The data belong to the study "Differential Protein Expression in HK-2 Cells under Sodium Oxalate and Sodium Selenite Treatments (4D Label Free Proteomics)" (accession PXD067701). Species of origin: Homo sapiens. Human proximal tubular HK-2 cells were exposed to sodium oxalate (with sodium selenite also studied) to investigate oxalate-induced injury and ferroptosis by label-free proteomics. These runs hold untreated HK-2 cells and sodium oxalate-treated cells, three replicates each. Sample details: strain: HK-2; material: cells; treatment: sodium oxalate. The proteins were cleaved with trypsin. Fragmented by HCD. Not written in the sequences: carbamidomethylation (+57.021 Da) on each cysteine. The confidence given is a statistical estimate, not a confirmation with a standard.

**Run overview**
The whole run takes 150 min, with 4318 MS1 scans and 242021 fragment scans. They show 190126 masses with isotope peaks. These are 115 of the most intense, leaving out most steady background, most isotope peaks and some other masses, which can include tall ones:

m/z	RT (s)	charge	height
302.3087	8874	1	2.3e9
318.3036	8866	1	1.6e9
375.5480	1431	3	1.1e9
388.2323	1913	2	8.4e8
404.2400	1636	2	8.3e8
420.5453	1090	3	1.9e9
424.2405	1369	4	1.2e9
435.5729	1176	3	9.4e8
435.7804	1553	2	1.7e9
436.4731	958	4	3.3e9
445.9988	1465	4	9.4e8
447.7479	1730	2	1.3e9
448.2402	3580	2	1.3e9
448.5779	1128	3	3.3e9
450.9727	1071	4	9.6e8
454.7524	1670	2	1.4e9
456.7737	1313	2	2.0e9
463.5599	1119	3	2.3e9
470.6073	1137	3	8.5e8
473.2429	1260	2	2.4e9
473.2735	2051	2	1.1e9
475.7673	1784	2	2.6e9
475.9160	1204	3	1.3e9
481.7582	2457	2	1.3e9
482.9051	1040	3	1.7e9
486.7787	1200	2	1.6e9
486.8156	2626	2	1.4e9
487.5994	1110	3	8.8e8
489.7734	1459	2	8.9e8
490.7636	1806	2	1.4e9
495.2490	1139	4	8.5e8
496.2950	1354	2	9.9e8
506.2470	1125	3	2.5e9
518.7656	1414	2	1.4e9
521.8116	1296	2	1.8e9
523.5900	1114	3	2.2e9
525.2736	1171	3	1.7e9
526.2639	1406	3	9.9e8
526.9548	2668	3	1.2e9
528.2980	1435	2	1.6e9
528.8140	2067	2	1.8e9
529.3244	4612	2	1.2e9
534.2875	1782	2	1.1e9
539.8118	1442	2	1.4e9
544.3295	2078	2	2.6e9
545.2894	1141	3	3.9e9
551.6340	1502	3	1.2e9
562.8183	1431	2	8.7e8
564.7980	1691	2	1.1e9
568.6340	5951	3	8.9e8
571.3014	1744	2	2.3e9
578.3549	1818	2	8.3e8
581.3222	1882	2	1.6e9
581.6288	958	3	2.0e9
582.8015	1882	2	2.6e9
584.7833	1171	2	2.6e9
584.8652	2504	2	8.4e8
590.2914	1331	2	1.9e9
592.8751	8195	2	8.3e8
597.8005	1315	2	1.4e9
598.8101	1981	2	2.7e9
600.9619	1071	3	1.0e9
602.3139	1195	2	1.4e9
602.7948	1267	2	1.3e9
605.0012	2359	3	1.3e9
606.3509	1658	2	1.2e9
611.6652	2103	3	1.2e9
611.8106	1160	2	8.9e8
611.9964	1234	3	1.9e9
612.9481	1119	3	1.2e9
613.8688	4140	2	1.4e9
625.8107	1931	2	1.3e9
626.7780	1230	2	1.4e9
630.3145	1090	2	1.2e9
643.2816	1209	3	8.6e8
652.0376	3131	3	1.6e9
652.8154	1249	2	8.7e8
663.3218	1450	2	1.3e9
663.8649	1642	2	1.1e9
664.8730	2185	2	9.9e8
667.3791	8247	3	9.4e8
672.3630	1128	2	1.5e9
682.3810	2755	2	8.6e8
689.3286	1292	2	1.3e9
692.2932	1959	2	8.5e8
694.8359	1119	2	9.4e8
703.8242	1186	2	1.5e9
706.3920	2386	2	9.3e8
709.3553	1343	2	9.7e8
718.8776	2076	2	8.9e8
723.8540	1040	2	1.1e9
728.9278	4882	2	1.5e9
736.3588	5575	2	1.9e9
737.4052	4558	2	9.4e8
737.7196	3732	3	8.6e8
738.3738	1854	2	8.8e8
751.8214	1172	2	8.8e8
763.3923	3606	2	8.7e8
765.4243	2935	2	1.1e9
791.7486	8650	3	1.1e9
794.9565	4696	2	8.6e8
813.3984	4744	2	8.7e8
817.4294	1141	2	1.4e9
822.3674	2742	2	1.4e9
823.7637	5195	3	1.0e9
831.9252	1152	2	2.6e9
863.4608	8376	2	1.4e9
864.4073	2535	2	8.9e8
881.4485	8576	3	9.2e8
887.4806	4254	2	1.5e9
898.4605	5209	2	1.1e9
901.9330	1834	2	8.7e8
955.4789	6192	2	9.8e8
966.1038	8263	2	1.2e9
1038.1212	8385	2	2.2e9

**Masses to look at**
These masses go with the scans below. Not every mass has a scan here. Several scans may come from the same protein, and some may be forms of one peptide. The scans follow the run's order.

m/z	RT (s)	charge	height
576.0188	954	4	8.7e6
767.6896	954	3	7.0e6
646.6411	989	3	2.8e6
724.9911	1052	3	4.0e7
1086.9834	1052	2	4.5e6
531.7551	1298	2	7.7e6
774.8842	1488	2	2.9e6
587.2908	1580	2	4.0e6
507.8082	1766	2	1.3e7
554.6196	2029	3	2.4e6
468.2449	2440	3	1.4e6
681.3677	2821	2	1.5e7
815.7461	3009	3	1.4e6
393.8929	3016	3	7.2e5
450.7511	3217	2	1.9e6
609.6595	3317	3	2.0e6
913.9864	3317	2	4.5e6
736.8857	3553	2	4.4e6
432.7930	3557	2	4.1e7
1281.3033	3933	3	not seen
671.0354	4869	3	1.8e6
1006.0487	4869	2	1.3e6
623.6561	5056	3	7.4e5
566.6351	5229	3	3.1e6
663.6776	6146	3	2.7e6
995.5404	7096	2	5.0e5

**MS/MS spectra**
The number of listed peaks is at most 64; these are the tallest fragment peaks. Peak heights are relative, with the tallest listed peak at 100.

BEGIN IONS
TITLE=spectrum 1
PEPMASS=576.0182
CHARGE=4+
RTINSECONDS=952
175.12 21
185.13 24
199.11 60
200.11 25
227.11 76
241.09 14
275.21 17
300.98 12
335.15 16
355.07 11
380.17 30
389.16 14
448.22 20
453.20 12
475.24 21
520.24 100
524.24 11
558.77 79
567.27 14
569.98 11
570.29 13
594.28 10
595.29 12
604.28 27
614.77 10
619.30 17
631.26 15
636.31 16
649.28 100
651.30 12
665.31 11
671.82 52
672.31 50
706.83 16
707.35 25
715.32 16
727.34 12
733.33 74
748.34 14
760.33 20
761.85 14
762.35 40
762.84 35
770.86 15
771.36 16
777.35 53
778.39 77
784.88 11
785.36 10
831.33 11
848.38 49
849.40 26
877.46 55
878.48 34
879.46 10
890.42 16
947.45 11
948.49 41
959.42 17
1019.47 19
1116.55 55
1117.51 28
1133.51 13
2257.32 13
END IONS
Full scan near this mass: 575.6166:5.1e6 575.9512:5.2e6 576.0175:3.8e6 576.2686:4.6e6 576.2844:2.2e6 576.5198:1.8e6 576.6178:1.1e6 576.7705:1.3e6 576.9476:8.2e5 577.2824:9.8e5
Interpretation: KSCVEEPEPEPEAAEGDGDKK - almost certain
Annotation:
- y2, 275.21
- y6, 619.30
- y7, 748.34
- y9, 890.42
- y10, 1019.47
- y11, 1116.55
- y11²⁺, 558.77
- y13²⁺, 671.82
- b4, 475.24
- b5, 604.28
- b6, 733.33
- b8, 959.42
- b14²⁺, 777.35
- y12-NH3²⁺, 614.77
- y14-H2O²⁺, 727.34
- b2-NH3, 199.11
- b6-H2O, 715.32
- b9-NH3²⁺, 520.24
- internal EPEP, 453.20
- internal PEPEA, 524.24

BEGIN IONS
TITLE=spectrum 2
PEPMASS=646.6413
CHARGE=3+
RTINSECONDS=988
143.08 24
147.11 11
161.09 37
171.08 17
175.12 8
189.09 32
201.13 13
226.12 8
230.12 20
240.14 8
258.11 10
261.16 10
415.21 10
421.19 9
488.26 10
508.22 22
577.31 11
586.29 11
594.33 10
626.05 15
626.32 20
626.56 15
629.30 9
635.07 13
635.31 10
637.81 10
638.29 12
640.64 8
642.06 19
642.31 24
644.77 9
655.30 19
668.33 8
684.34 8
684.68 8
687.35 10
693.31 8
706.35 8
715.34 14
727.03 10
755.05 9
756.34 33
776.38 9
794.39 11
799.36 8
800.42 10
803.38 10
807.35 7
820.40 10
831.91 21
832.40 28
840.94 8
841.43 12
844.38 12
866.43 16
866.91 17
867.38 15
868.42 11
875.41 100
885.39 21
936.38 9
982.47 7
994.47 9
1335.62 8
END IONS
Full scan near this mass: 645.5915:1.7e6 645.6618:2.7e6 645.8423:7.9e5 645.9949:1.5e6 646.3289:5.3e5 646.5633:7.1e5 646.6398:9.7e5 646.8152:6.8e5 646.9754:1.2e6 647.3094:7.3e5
Interpretation: STSGNRPPANAETFSCNK - almost certain
Annotation:
- y1, 147.11
- y2, 261.16
- y3, 421.19
- y4, 508.22
- y5, 655.30
- y6, 756.34
- y7, 885.39
- y12, 1335.62
- y14²⁺, 803.38
- y15²⁺, 831.91
- y16²⁺, 875.41
- b2, 189.09
- b9, 868.42
- b10, 982.47
- b13²⁺, 642.31
- y7-H2O, 867.38
- y14-H2O²⁺, 794.39
- y16-NH3²⁺, 866.91
- b2-H2O, 171.08
- b3-H2O, 258.11
- a2, 161.09
- prec-H2O³⁺, 640.64
- internal SGNR, 415.21

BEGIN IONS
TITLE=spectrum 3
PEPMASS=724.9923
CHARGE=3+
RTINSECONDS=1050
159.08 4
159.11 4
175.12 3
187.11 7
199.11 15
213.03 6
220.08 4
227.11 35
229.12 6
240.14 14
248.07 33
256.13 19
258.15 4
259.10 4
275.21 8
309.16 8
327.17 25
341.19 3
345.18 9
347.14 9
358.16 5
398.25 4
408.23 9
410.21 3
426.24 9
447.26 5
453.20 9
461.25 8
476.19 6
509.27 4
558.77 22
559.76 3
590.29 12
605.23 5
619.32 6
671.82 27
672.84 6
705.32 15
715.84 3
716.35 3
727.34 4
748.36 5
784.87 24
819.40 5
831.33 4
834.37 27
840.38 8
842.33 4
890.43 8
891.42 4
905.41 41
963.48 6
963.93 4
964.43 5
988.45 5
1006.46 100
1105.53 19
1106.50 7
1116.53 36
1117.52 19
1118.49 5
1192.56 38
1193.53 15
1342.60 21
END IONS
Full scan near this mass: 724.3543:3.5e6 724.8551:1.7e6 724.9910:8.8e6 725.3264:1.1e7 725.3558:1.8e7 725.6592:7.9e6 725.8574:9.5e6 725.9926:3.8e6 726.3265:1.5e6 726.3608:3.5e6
Relative to scan 1, the neutral mass is about 128.09 Da lighter. Recurring here: that scan's y2, y9, y11, y11²⁺ and y13²⁺. Shifted by that mass: that scan's b5 to 476.19 (b4 here), b6 to 605.23 (b5 here), b8 to 831.33 (b7 here).
Interpretation: SCVEEPEPEPEAAEGDGDKK - almost certain
Annotation:
- y2, 275.21
- y4, 447.26
- y6, 619.32
- y7, 748.36
- y8, 819.40
- y8²⁺, 410.21
- y9, 890.43
- y11, 1116.53
- y11²⁺, 558.77
- y13²⁺, 671.82
- y15²⁺, 784.87
- b2, 248.07
- b3, 347.14
- b4, 476.19
- b5, 605.23
- b7, 831.33
- y3-NH3²⁺, 187.11
- y14-H2O²⁺, 727.34
- y16-H2O²⁺, 840.38
- y17-NH3²⁺, 905.41
- a2, 220.08
- internal VEE, 358.16
- internal EPEP, 453.20

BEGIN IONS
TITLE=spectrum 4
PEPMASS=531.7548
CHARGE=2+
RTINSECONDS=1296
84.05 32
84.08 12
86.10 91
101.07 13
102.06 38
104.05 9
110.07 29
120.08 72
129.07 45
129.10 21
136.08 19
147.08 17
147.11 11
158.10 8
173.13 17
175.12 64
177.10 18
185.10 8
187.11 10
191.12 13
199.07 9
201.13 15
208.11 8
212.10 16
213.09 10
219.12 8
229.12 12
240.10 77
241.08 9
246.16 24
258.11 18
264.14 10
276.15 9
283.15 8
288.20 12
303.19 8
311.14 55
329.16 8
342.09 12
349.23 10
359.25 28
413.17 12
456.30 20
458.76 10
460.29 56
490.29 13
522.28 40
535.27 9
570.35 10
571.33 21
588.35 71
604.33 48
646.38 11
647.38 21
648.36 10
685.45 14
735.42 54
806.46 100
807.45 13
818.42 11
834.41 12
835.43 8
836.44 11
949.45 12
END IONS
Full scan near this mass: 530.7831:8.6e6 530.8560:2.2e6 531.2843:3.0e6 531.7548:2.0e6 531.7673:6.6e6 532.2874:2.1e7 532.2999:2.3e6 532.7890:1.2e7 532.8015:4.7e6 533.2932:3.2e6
Interpretation: EDDVNMAIR - highly likely
Annotation:
- y1, 175.12
- y2, 288.20
- y3, 359.25
- y4, 490.29
- y5, 604.33
- y7, 818.42
- y1-NH3, 158.10
- b3-H2O, 342.09
- a1, 102.06
- immonium E-H2O, 84.05
- immonium L/I, 86.10
- immonium M, 104.05

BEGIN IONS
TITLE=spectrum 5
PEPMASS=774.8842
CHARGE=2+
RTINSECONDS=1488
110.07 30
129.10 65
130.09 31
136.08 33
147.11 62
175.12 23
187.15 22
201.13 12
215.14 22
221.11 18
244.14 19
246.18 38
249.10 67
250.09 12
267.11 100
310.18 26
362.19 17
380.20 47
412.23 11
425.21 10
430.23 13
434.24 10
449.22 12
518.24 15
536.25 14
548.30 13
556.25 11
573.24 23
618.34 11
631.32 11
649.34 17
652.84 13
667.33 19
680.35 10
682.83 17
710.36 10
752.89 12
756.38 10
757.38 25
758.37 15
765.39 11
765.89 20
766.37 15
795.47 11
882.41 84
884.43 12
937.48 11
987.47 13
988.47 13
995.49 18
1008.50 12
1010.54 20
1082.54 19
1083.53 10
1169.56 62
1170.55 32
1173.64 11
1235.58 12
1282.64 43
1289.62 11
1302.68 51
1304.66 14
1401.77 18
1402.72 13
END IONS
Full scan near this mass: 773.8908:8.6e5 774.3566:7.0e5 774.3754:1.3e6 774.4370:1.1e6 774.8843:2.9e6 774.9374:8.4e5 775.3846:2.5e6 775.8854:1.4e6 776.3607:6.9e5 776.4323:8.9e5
Interpretation: EHLSSLPTQMDYK - almost certain
Annotation:
- y1, 147.11
- y2, 310.18
- y3, 425.21
- y4, 556.25
- y7, 882.41
- y8, 995.49
- y9, 1082.54
- y10, 1169.56
- y11, 1282.64
- y12²⁺, 710.36
- b2, 267.11
- b3, 380.20
- y1-H2O, 129.10
- y1-NH3, 130.09
- b2-H2O, 249.10
- b3-H2O, 362.19
- b4-H2O, 449.22
- b5-H2O, 536.25
- b6-H2O, 649.34
- prec-H2O²⁺, 765.89
- prec-NH3²⁺, 766.37
- internal LS, 201.13
- immonium H, 110.07
- immonium Y, 136.08

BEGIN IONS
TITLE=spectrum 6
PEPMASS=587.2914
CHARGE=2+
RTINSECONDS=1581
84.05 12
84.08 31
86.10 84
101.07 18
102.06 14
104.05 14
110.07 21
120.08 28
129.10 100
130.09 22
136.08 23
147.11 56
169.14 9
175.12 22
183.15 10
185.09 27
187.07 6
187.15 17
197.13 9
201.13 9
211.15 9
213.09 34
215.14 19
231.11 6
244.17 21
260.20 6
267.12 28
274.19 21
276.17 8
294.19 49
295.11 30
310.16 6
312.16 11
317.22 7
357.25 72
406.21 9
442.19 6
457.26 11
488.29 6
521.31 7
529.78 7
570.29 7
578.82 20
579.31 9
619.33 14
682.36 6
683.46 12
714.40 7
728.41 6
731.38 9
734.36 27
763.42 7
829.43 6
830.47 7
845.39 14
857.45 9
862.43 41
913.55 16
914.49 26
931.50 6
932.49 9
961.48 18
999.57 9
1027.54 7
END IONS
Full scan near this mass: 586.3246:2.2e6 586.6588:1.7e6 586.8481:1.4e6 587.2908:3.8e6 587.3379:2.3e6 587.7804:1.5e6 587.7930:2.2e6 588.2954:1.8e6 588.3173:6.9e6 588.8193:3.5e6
Interpretation: DPVQDEMLAR - almost certain
Annotation:
- y1, 175.12
- y5, 619.33
- y6, 734.36
- y7, 862.43
- y9²⁺, 529.78
- b2, 213.09
- b3, 312.16
- y7-NH3, 845.39
- a2, 185.09
- immonium E-H2O, 84.05
- immonium L/I, 86.10
- immonium Q, 101.07
- immonium E, 102.06
- immonium M, 104.05

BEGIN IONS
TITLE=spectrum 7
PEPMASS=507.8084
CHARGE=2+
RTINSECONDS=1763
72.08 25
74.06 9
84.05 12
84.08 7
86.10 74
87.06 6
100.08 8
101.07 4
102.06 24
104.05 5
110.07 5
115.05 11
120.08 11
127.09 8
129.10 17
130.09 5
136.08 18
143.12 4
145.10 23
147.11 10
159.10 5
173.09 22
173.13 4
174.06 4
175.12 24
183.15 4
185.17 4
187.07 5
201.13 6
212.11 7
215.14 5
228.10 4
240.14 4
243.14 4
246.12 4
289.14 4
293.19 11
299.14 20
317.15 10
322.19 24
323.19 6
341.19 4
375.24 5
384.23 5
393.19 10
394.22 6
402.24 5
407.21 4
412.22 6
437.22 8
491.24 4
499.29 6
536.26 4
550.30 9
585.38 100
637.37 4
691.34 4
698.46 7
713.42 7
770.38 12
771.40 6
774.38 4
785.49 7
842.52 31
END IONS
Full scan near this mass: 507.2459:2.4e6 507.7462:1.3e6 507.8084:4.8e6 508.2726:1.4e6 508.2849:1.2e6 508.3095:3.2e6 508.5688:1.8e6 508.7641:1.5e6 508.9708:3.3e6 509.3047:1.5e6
Interpretation: ATGSIPITVR - almost certain
Annotation:
- y1, 175.12
- y3, 375.24
- y5, 585.38
- y5²⁺, 293.19
- y6, 698.46
- y7, 785.49
- y8, 842.52
- b2, 173.09
- b4, 317.15
- b3-H2O, 212.11
- b4-H2O, 299.14
- b5-H2O, 412.22
- a2, 145.10
- prec-NH3²⁺, 499.29
- internal SI-CO, 173.13
- internal SI, 201.13
- internal IT, 215.14
- immonium V, 72.08
- immonium T, 74.06
- immonium L/I, 86.10

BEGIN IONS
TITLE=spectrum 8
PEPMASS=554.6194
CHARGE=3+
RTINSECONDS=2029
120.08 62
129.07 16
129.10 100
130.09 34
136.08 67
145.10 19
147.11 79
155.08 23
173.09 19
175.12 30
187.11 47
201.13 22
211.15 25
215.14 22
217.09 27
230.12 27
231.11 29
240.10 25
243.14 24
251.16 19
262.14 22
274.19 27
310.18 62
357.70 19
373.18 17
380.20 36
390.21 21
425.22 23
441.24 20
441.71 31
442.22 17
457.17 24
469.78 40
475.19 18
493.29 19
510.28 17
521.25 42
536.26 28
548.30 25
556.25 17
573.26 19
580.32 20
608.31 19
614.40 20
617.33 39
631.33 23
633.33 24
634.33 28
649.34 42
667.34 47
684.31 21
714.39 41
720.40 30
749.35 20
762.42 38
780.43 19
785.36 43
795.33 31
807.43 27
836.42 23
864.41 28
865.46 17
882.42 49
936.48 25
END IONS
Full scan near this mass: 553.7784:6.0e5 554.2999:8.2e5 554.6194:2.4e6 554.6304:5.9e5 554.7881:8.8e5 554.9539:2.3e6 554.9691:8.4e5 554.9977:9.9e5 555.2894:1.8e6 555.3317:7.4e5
Relative to scan 5, the neutral mass is about 113.08 Da heavier. Recurring here: scan 5's y1, y2, y4 and y7. Shifted by that mass: scan 5's b2 to 380.20 (b3 here), b3 to 493.29 (b4 here).
Interpretation: LEHLSSLPTQMDYK - almost certain
Annotation:
- y1, 147.11
- y2, 310.18
- y4, 556.25
- y5, 684.31
- y6, 785.36
- y7, 882.42
- y7²⁺, 441.71
- b2, 243.14
- b3, 380.20
- b4, 493.29
- b5, 580.32
- b6, 667.34
- b7, 780.43
- y1-H2O, 129.10
- y1-NH3, 130.09
- y7-H2O, 864.41
- b6-H2O, 649.34
- b7-H2O, 762.42
- a2, 215.14
- internal HLSS, 425.22
- immonium Y, 136.08

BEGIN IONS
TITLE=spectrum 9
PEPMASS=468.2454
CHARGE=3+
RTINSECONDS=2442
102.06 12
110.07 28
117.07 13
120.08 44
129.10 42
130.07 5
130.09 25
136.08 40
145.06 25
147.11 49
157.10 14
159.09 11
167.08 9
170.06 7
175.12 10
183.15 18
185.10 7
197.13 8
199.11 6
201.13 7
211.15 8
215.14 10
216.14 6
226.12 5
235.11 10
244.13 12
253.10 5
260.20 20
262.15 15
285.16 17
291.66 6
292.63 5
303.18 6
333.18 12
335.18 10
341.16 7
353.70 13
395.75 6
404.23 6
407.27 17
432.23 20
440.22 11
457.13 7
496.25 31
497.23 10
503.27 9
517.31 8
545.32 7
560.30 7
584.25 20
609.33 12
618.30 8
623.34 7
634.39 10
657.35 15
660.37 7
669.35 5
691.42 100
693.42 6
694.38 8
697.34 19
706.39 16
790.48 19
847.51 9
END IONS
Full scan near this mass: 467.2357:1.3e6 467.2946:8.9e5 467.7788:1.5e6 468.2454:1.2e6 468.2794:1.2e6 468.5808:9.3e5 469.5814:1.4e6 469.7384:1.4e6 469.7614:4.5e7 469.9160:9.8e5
Interpretation: SPFHDIPIYADK - almost certain
Annotation:
- y1, 147.11
- y2, 262.15
- y3, 333.18
- y4, 496.25
- y5, 609.33
- y6, 706.39
- y6²⁺, 353.70
- b2, 185.10
- b4²⁺, 235.11
- b5, 584.25
- b5²⁺, 292.63
- b6, 697.34
- y1-H2O, 129.10
- y1-NH3, 130.09
- y2-H2O, 244.13
- b2-H2O, 167.08
- a2, 157.10
- a6, 669.35
- immonium H, 110.07
- immonium F, 120.08
- immonium Y, 136.08

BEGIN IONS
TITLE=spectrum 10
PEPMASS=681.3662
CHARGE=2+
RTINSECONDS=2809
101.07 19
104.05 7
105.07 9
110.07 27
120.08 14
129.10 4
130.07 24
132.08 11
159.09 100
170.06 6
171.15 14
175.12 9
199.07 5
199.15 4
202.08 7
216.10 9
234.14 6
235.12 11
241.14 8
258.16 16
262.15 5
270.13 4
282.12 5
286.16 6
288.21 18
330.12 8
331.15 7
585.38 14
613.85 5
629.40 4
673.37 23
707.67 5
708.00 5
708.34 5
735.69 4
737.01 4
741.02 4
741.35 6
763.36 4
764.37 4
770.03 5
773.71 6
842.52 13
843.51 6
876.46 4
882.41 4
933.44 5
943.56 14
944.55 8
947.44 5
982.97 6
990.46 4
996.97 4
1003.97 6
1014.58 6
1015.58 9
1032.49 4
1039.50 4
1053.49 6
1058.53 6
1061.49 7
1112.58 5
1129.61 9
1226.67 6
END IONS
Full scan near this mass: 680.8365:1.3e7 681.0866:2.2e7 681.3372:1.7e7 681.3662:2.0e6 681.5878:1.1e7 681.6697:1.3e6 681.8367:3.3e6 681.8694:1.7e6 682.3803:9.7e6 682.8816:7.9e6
Against scan 7, the neutral mass is about 347.12 Da heavier. Shared peaks include that scan's y1, y5 and y8.
Interpretation: ESMATGSIPITVR - highly likely
Annotation:
- y1, 175.12
- y5, 585.38
- y8, 842.52
- y9, 943.56
- y10, 1014.58
- b2-H2O, 199.07
- b3-H2O, 330.12
- immonium M, 104.05

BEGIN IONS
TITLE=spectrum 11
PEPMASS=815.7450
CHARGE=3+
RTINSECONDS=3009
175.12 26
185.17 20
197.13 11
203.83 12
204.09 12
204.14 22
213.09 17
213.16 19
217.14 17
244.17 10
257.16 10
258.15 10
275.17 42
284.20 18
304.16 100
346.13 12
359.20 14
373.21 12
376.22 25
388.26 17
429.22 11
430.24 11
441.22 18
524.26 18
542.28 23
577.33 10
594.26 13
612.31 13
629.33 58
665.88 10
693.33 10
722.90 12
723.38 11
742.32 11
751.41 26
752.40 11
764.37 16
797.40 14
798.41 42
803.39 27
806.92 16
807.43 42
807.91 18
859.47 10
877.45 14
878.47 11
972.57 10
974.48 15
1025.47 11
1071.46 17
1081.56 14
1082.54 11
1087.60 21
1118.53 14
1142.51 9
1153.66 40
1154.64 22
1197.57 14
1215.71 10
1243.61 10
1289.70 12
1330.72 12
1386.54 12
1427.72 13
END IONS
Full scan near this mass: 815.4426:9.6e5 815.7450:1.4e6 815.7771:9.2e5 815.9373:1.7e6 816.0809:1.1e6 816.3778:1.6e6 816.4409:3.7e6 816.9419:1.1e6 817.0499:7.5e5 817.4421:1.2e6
Interpretation: VIAINVDDPDAANYN[Deamidated]DINDVKR - more likely than not
Annotation:
- y1, 175.12
- y7, 859.47
- y7²⁺, 430.24
- y8, 974.48
- y14²⁺, 803.39
- b2, 213.16
- b3, 284.20
- a2, 185.17

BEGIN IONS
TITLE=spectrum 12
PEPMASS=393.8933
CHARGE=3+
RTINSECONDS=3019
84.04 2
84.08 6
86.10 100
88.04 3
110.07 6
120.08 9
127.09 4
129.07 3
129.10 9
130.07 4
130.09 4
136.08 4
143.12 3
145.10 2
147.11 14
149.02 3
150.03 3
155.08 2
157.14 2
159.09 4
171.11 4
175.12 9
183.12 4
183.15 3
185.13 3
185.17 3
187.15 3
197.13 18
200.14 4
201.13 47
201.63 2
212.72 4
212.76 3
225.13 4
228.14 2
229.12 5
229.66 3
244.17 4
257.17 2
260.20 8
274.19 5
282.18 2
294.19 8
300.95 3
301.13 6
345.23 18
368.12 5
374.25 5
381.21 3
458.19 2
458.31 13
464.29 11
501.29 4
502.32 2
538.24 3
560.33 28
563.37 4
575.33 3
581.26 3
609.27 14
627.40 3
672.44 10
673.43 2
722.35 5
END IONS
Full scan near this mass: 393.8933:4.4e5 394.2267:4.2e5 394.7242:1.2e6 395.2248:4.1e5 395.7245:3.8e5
Interpretation: DDHIGALLAVR - almost certain
Annotation:
- y1, 175.12
- y2, 274.19
- y3, 345.23
- y4, 458.31
- y4²⁺, 229.66
- b3, 368.12
- b5, 538.24
- b6, 609.27
- b7, 722.35
- y2-NH3, 257.17
- a1, 88.04
- immonium L/I, 86.10
- immonium H, 110.07

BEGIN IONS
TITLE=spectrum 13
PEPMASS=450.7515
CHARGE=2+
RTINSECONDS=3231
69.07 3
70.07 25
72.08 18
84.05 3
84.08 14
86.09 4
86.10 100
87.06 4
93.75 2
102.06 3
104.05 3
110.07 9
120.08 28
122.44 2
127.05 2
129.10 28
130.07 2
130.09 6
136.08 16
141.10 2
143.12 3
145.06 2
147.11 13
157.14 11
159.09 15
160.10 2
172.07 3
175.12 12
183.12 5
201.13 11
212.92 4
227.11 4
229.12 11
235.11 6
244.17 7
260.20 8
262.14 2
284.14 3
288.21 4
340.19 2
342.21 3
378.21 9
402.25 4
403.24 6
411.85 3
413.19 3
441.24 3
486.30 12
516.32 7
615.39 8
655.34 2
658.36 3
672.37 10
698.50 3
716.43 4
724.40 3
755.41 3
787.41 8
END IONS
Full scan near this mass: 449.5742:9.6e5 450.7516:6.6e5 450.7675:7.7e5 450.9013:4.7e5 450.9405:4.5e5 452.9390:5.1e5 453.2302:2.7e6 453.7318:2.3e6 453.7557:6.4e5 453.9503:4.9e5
Interpretation: IDWPELK - almost certain
Annotation:
- y1, 147.11
- y2, 260.20
- y4, 486.30
- y5, 672.37
- y6, 787.41
- b2, 229.12
- y1-H2O, 129.10
- y1-NH3, 130.09
- a2, 201.13
- internal PEL, 340.19
- immonium P, 70.07
- immonium E-H2O, 84.05
- immonium K-NH3, 84.08
- immonium L/I, 86.10
- immonium E, 102.06
- immonium W, 159.09

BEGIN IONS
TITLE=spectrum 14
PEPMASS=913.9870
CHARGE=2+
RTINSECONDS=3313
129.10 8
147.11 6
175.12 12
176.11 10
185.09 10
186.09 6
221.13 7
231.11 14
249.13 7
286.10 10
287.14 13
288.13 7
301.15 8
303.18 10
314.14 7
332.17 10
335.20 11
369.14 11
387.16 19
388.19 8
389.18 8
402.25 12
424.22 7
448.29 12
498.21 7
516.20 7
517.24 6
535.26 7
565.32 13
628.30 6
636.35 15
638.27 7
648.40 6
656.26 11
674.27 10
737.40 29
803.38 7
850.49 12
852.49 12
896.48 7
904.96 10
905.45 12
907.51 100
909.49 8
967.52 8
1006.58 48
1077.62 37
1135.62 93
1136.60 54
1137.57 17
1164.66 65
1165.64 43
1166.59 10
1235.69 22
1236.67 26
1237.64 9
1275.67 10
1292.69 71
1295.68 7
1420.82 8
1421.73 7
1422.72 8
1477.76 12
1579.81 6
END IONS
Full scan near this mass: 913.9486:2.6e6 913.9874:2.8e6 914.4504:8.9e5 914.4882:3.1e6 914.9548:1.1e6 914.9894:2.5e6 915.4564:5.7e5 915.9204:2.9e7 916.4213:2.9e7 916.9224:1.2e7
Interpretation: FTTGQGASAVGLTAYVQR - almost certain
Annotation:
- y1, 175.12
- y2, 303.18
- y3, 402.25
- y4, 565.32
- y5, 636.35
- y6, 737.40
- y7, 850.49
- y8, 907.51
- y9, 1006.58
- y10, 1077.62
- y11, 1164.66
- y12, 1235.69
- b2, 249.13
- b5, 535.26
- y13-NH3, 1275.67
- b2-H2O, 231.11
- b3-H2O, 332.17
- b4-H2O, 389.18
- b5-H2O, 517.24
- b9-H2O, 803.38
- a2, 221.13
- internal TGQ, 287.14
- internal TTGQ, 388.19

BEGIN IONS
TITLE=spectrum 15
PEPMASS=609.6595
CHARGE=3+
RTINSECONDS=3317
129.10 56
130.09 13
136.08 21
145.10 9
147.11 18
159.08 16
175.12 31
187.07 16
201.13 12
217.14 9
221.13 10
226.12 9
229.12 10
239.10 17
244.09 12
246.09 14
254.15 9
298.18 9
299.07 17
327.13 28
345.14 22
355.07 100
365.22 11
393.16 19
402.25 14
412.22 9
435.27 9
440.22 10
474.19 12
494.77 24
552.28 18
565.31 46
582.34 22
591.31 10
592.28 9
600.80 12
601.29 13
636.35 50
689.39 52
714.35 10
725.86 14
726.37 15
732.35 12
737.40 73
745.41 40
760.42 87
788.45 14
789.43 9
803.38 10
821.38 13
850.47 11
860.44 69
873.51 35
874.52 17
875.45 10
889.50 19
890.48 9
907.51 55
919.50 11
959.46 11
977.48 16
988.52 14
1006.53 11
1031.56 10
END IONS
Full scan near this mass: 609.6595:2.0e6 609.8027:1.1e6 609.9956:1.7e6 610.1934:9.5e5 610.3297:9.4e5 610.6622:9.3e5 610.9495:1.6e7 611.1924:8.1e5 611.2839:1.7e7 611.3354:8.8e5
Same neutral mass as scan 14, in a different charge state and at about the same time. Recurring here: scan 14's y1, y3, y4, y5, y6 and y8.
Interpretation: FTTGQGASAVGLTAYVQR - almost certain
Annotation:
- y1, 175.12
- y3, 402.25
- y4, 565.31
- y5, 636.35
- y6, 737.40
- y8, 907.51
- b6, 592.28
- b9, 821.38
- b11, 977.48
- y8-H2O, 889.50
- y8-NH3, 890.48
- b8-H2O, 732.35
- b9-H2O, 803.38
- b11-H2O, 959.46
- a2, 221.13
- immonium Y, 136.08

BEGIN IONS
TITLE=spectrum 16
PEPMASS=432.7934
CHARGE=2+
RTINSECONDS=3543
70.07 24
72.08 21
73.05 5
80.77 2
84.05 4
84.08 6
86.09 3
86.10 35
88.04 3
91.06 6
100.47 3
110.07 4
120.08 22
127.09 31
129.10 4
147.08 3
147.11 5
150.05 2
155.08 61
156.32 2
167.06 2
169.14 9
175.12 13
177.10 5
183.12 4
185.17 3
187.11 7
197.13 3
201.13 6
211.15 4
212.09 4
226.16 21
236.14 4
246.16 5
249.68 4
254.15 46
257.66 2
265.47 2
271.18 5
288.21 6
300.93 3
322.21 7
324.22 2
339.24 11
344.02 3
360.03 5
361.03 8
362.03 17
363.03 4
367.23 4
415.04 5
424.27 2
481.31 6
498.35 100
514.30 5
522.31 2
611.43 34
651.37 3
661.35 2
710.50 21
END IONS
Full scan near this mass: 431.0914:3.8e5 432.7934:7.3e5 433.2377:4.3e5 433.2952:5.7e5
Interpretation: LPVGPLLR - about even
Annotation:
- y1, 175.12
- y2, 288.21
- y4, 498.35
- y4²⁺, 249.68
- b2, 211.15
- b4, 367.23
- y2-NH3, 271.18
- y4-NH3, 481.31
- a4, 339.24
- internal PVG, 254.15
- immonium P, 70.07
- immonium V, 72.08
- immonium L/I, 86.10

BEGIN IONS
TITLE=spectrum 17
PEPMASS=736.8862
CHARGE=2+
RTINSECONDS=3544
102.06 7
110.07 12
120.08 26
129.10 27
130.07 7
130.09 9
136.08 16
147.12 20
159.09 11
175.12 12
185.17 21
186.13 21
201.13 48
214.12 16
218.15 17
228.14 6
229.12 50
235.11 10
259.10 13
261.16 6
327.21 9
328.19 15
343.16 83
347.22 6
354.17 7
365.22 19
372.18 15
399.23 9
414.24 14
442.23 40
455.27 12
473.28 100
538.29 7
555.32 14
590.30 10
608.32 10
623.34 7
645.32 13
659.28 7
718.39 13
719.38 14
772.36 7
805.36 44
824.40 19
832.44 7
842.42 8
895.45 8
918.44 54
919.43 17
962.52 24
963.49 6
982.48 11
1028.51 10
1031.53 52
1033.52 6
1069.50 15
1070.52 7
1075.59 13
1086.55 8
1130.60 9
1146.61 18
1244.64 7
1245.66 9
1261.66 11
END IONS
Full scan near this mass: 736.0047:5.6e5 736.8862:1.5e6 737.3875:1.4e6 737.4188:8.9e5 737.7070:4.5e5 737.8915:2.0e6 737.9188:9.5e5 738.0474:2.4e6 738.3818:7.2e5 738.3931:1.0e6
Interpretation: DINVLLCGDPGTAK - almost certain
Annotation:
- y1, 147.12
- y2, 218.15
- y5, 473.28
- y7, 645.32
- y8, 805.36
- y9, 918.44
- y10, 1031.53
- y11, 1130.60
- y12, 1244.64
- b2, 229.12
- b3, 343.16
- b4, 442.23
- b5, 555.32
- y1-H2O, 129.10
- y1-NH3, 130.09
- y5-H2O, 455.27
- b5-NH3, 538.29
- b9-H2O, 982.48
- a2, 201.13
- a4, 414.24
- internal NV-CO, 186.13
- internal NV, 214.12
- internal IN, 228.14
- internal INV, 327.21

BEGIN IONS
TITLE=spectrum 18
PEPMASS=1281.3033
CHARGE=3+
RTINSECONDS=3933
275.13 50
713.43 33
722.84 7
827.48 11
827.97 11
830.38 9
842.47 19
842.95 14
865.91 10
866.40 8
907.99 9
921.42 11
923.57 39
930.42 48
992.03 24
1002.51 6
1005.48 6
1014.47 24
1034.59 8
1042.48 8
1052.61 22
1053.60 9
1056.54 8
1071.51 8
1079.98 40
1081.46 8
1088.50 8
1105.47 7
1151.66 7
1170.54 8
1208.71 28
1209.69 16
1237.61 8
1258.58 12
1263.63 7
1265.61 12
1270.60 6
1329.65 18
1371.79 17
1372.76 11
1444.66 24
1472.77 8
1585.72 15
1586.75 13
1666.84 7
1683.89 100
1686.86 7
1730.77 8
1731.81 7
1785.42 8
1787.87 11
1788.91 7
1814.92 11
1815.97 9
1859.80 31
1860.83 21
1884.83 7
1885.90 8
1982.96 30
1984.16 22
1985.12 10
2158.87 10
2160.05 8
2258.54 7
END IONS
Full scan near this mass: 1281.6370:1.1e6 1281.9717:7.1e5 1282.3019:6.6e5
Interpretation: HHPSNKEEEGLAN[Deamidated]GSAAEPAMPNTYGVEPLPQEVLK - highly likely
Annotation:
- y6, 713.43
- y8, 923.57
- y9, 1052.61
- y10, 1151.66
- y11, 1208.71
- y13, 1472.77
- y15, 1683.89
- y16, 1814.92
- y16²⁺, 907.99
- y18²⁺, 992.03
- y19²⁺, 1056.54
- b2, 275.13
- b7, 830.38
- b9, 1088.50
- b11, 1258.58
- b12, 1329.65
- b13, 1444.66
- b13²⁺, 722.84
- b17, 1730.77
- b17²⁺, 865.91
- b18, 1859.80
- b18²⁺, 930.42
- b20²⁺, 1014.47
- b21²⁺, 1079.98
- y9-H2O, 1034.59
- y15-NH3, 1666.84
- b18-H2O²⁺, 921.42

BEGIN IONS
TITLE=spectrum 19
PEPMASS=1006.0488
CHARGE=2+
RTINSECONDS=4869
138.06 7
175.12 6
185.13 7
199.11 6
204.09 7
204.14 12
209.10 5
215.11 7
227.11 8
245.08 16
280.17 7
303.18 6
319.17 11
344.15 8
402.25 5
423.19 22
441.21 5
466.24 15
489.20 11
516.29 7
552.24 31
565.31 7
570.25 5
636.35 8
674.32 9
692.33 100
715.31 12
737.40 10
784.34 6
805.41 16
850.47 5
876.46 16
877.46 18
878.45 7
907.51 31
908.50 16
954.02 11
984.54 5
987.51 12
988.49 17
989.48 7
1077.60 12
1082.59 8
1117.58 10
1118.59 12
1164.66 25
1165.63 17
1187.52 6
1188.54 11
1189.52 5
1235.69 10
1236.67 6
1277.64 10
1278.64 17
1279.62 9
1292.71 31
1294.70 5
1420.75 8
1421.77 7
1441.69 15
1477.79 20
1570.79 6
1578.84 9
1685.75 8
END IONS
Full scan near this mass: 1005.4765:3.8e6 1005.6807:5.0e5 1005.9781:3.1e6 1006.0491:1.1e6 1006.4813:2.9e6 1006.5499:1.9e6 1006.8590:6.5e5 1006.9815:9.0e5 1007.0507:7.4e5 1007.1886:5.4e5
Against scan 14, this peptide measures about 184.12 Da heavier. Recurring here: that scan's y4, y5, y6, y7, y8, y10, y11 and y12.
Interpretation: AIFTTGQGASAVGLTAYVQR - almost certain
Annotation:
- y1, 175.12
- y2, 303.18
- y3, 402.25
- y4, 565.31
- y5, 636.35
- y6, 737.40
- y7, 850.47
- y8, 907.51
- y10, 1077.60
- y11, 1164.66
- y12, 1235.69
- y13, 1292.71
- y14, 1420.75
- y15, 1477.79
- y16, 1578.84
- b2, 185.13
- b5-H2O, 516.29
- b11-H2O, 987.51
- b11-NH3, 988.49

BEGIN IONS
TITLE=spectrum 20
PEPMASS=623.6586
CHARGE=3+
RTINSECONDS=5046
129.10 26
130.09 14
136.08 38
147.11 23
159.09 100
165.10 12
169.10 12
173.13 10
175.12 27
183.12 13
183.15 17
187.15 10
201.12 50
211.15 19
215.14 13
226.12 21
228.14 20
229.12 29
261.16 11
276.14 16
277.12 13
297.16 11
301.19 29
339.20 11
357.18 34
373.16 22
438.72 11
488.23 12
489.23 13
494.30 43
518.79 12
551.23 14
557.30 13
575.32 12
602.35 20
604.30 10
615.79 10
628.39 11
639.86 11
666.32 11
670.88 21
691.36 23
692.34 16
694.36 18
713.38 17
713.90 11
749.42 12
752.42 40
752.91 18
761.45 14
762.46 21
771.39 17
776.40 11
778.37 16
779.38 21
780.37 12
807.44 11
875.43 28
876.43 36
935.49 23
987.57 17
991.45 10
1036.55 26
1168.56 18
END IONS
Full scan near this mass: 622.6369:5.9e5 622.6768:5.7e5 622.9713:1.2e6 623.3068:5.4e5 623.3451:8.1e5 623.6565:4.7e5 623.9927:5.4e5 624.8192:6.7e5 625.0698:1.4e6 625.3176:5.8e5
Interpretation: DAWAFEITGAIHAGQPGK - almost certain
Annotation:
- y1, 147.11
- y3, 301.19
- y6, 557.30
- y7, 694.36
- y8, 807.44
- y10, 935.49
- y11, 1036.55
- y11²⁺, 518.79
- y12²⁺, 575.32
- y13²⁺, 639.86
- y14²⁺, 713.38
- b9, 991.45
- b13²⁺, 692.34
- y1-NH3, 130.09
- immonium W, 159.09

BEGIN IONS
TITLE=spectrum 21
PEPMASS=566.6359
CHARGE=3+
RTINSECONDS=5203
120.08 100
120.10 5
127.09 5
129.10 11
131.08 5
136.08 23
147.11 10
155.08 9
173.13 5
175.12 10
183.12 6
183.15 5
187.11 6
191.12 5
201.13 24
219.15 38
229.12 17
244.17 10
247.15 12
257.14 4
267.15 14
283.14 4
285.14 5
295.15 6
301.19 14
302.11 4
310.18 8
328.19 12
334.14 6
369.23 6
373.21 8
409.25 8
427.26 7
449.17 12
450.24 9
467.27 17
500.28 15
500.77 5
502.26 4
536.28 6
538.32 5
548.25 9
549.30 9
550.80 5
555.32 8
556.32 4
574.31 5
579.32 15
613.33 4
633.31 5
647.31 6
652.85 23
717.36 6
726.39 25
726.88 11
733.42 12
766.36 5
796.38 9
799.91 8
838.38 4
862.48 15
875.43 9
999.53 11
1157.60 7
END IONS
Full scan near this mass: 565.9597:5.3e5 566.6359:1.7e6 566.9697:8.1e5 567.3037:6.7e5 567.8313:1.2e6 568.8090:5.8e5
Interpretation: VFFFGTHETAFLGPK - almost certain
Annotation:
- y1, 147.11
- y2, 244.17
- y3, 301.19
- y7, 733.42
- y8, 862.48
- y9, 999.53
- y9²⁺, 500.28
- y10²⁺, 550.80
- y11, 1157.60
- y12²⁺, 652.85
- y13²⁺, 726.39
- y14²⁺, 799.91
- b2, 247.15
- y1-H2O, 129.10
- y13-H2O²⁺, 717.36
- a2, 219.15
- immonium F, 120.08

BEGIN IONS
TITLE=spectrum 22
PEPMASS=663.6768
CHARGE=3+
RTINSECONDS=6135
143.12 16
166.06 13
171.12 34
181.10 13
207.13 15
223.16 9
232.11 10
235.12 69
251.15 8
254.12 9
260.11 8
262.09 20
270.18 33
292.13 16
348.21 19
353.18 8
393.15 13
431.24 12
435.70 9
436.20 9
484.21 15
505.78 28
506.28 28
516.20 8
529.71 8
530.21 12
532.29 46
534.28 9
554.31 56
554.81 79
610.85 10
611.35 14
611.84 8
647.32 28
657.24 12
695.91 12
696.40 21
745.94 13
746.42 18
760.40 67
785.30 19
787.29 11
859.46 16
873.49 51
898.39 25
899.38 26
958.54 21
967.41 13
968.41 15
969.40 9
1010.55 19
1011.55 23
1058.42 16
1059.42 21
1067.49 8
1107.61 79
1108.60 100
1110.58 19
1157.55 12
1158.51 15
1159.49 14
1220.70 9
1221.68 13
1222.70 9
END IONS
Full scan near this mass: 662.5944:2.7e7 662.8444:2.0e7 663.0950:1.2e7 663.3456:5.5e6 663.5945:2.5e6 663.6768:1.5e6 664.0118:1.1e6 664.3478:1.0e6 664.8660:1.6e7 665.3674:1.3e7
Interpretation: YQVFFFGTHETAFLGPK - about even
Annotation:
- b2, 292.13

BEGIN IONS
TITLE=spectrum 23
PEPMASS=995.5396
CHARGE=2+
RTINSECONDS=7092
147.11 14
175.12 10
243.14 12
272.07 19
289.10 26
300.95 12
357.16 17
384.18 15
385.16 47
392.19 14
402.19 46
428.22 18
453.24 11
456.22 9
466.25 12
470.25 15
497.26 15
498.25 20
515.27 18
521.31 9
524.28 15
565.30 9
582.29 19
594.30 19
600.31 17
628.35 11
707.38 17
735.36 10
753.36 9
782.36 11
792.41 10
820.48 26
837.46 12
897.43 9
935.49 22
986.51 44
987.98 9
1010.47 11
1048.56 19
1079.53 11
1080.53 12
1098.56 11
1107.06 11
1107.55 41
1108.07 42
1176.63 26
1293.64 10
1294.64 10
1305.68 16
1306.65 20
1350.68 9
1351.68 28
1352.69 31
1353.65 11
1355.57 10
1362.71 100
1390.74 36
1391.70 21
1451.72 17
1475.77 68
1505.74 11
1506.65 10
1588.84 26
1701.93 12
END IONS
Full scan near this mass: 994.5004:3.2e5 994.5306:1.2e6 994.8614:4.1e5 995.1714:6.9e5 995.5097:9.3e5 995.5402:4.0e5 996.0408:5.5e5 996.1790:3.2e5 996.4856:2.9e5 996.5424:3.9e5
Interpretation: QCLILGEQIDLLQQYR - almost certain
Annotation:
- y1, 175.12
- y3, 466.25
- y4, 594.30
- y5, 707.38
- y6, 820.48
- y7, 935.49
- y8, 1048.56
- y9, 1176.63
- y10, 1305.68
- y11, 1362.71
- y12, 1475.77
- y13, 1588.84
- y14, 1701.93
- b2, 289.10
- b3, 402.19
- b4, 515.27
- b5, 628.35
- b2-NH3, 272.07
- b3-NH3, 385.16
- b4-H2O, 497.26
- b4-NH3, 498.25
- prec-H2O²⁺, 986.51
- internal LGEQ, 428.22

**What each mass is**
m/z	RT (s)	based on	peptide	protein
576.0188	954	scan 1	KSCVEEPEPEPEAAEGDGDKK	HDGF
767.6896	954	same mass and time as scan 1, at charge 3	KSCVEEPEPEPEAAEGDGDKK	HDGF
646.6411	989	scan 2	STSGNRPPANAETFSCNK	SMCHD1
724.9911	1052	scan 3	SCVEEPEPEPEAAEGDGDKK	HDGF
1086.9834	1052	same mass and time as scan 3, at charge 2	SCVEEPEPEPEAAEGDGDKK	HDGF
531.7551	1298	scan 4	EDDVNMAIR	MCM2
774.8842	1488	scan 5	EHLSSLPTQMDYK	SPCS1
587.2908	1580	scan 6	DPVQDEMLAR	MCM2
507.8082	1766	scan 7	ATGSIPITVR	MCM2
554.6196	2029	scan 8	LEHLSSLPTQMDYK	SPCS1
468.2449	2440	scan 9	SPFHDIPIYADK	PPA1
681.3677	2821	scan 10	ESMATGSIPITVR	MCM2
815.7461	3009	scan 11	VIAINVDDPDAANYN[Deamidated]DINDVKR (uncertain)	PPA1, if the peptide is right
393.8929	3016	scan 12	DDHIGALLAVR	EXOC3
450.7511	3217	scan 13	IDWPELK	SMCHD1
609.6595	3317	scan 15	FTTGQGASAVGLTAYVQR	MCM2
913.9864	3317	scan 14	FTTGQGASAVGLTAYVQR	MCM2
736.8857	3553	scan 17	DINVLLCGDPGTAK	MCM2
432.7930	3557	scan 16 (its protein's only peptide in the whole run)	LPVGPLLR (only a guess)	ATP13A2, if the peptide is right (rests on one peptide)
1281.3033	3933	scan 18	HHPSNKEEEGLAN[Deamidated]GSAAEPAMPNTYGVEPLPQEVLK	MCM2
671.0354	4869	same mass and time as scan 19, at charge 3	AIFTTGQGASAVGLTAYVQR	MCM2
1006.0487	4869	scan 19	AIFTTGQGASAVGLTAYVQR	MCM2
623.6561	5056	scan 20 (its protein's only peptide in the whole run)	DAWAFEITGAIHAGQPGK	PLEK2 (rests on one peptide)
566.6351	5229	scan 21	VFFFGTHETAFLGPK	HDGF
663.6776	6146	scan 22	YQVFFFGTHETAFLGPK (only a guess)	HDGF, if the peptide is right
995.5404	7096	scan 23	QCLILGEQIDLLQQYR	SMCHD1

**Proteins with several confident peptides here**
- Scans 1, 3 and 21: 3 peptides of Hepatoma-derived growth factor (HDGF, P51858). These scans cover residues 47-61 and 106-126 of its 240 residues. Scan 22 may belong here too.
- Scans 2, 13 and 23: 3 peptides of Structural maintenance of chromosomes flexible hinge domain-containing protein 1 (SMCHD1, A6NHR9). These scans cover residues 1260-1266, 1418-1435 and 1898-1913 of its 2005 residues.
- Scans 4, 6, 7, 10, 14, 15, 17, 18 and 19: 8 peptides of DNA replication licensing factor MCM2 (MCM2, P49736). These scans cover residues 516-529, 543-562, 668-677, 686-721, 753-765 and 788-796 of its 904 residues.
- Scans 5 and 8: 2 peptides of Signal peptidase complex subunit 1 (SPCS1, Q9Y6A9). These scans cover residues 69-82 of its 169 residues.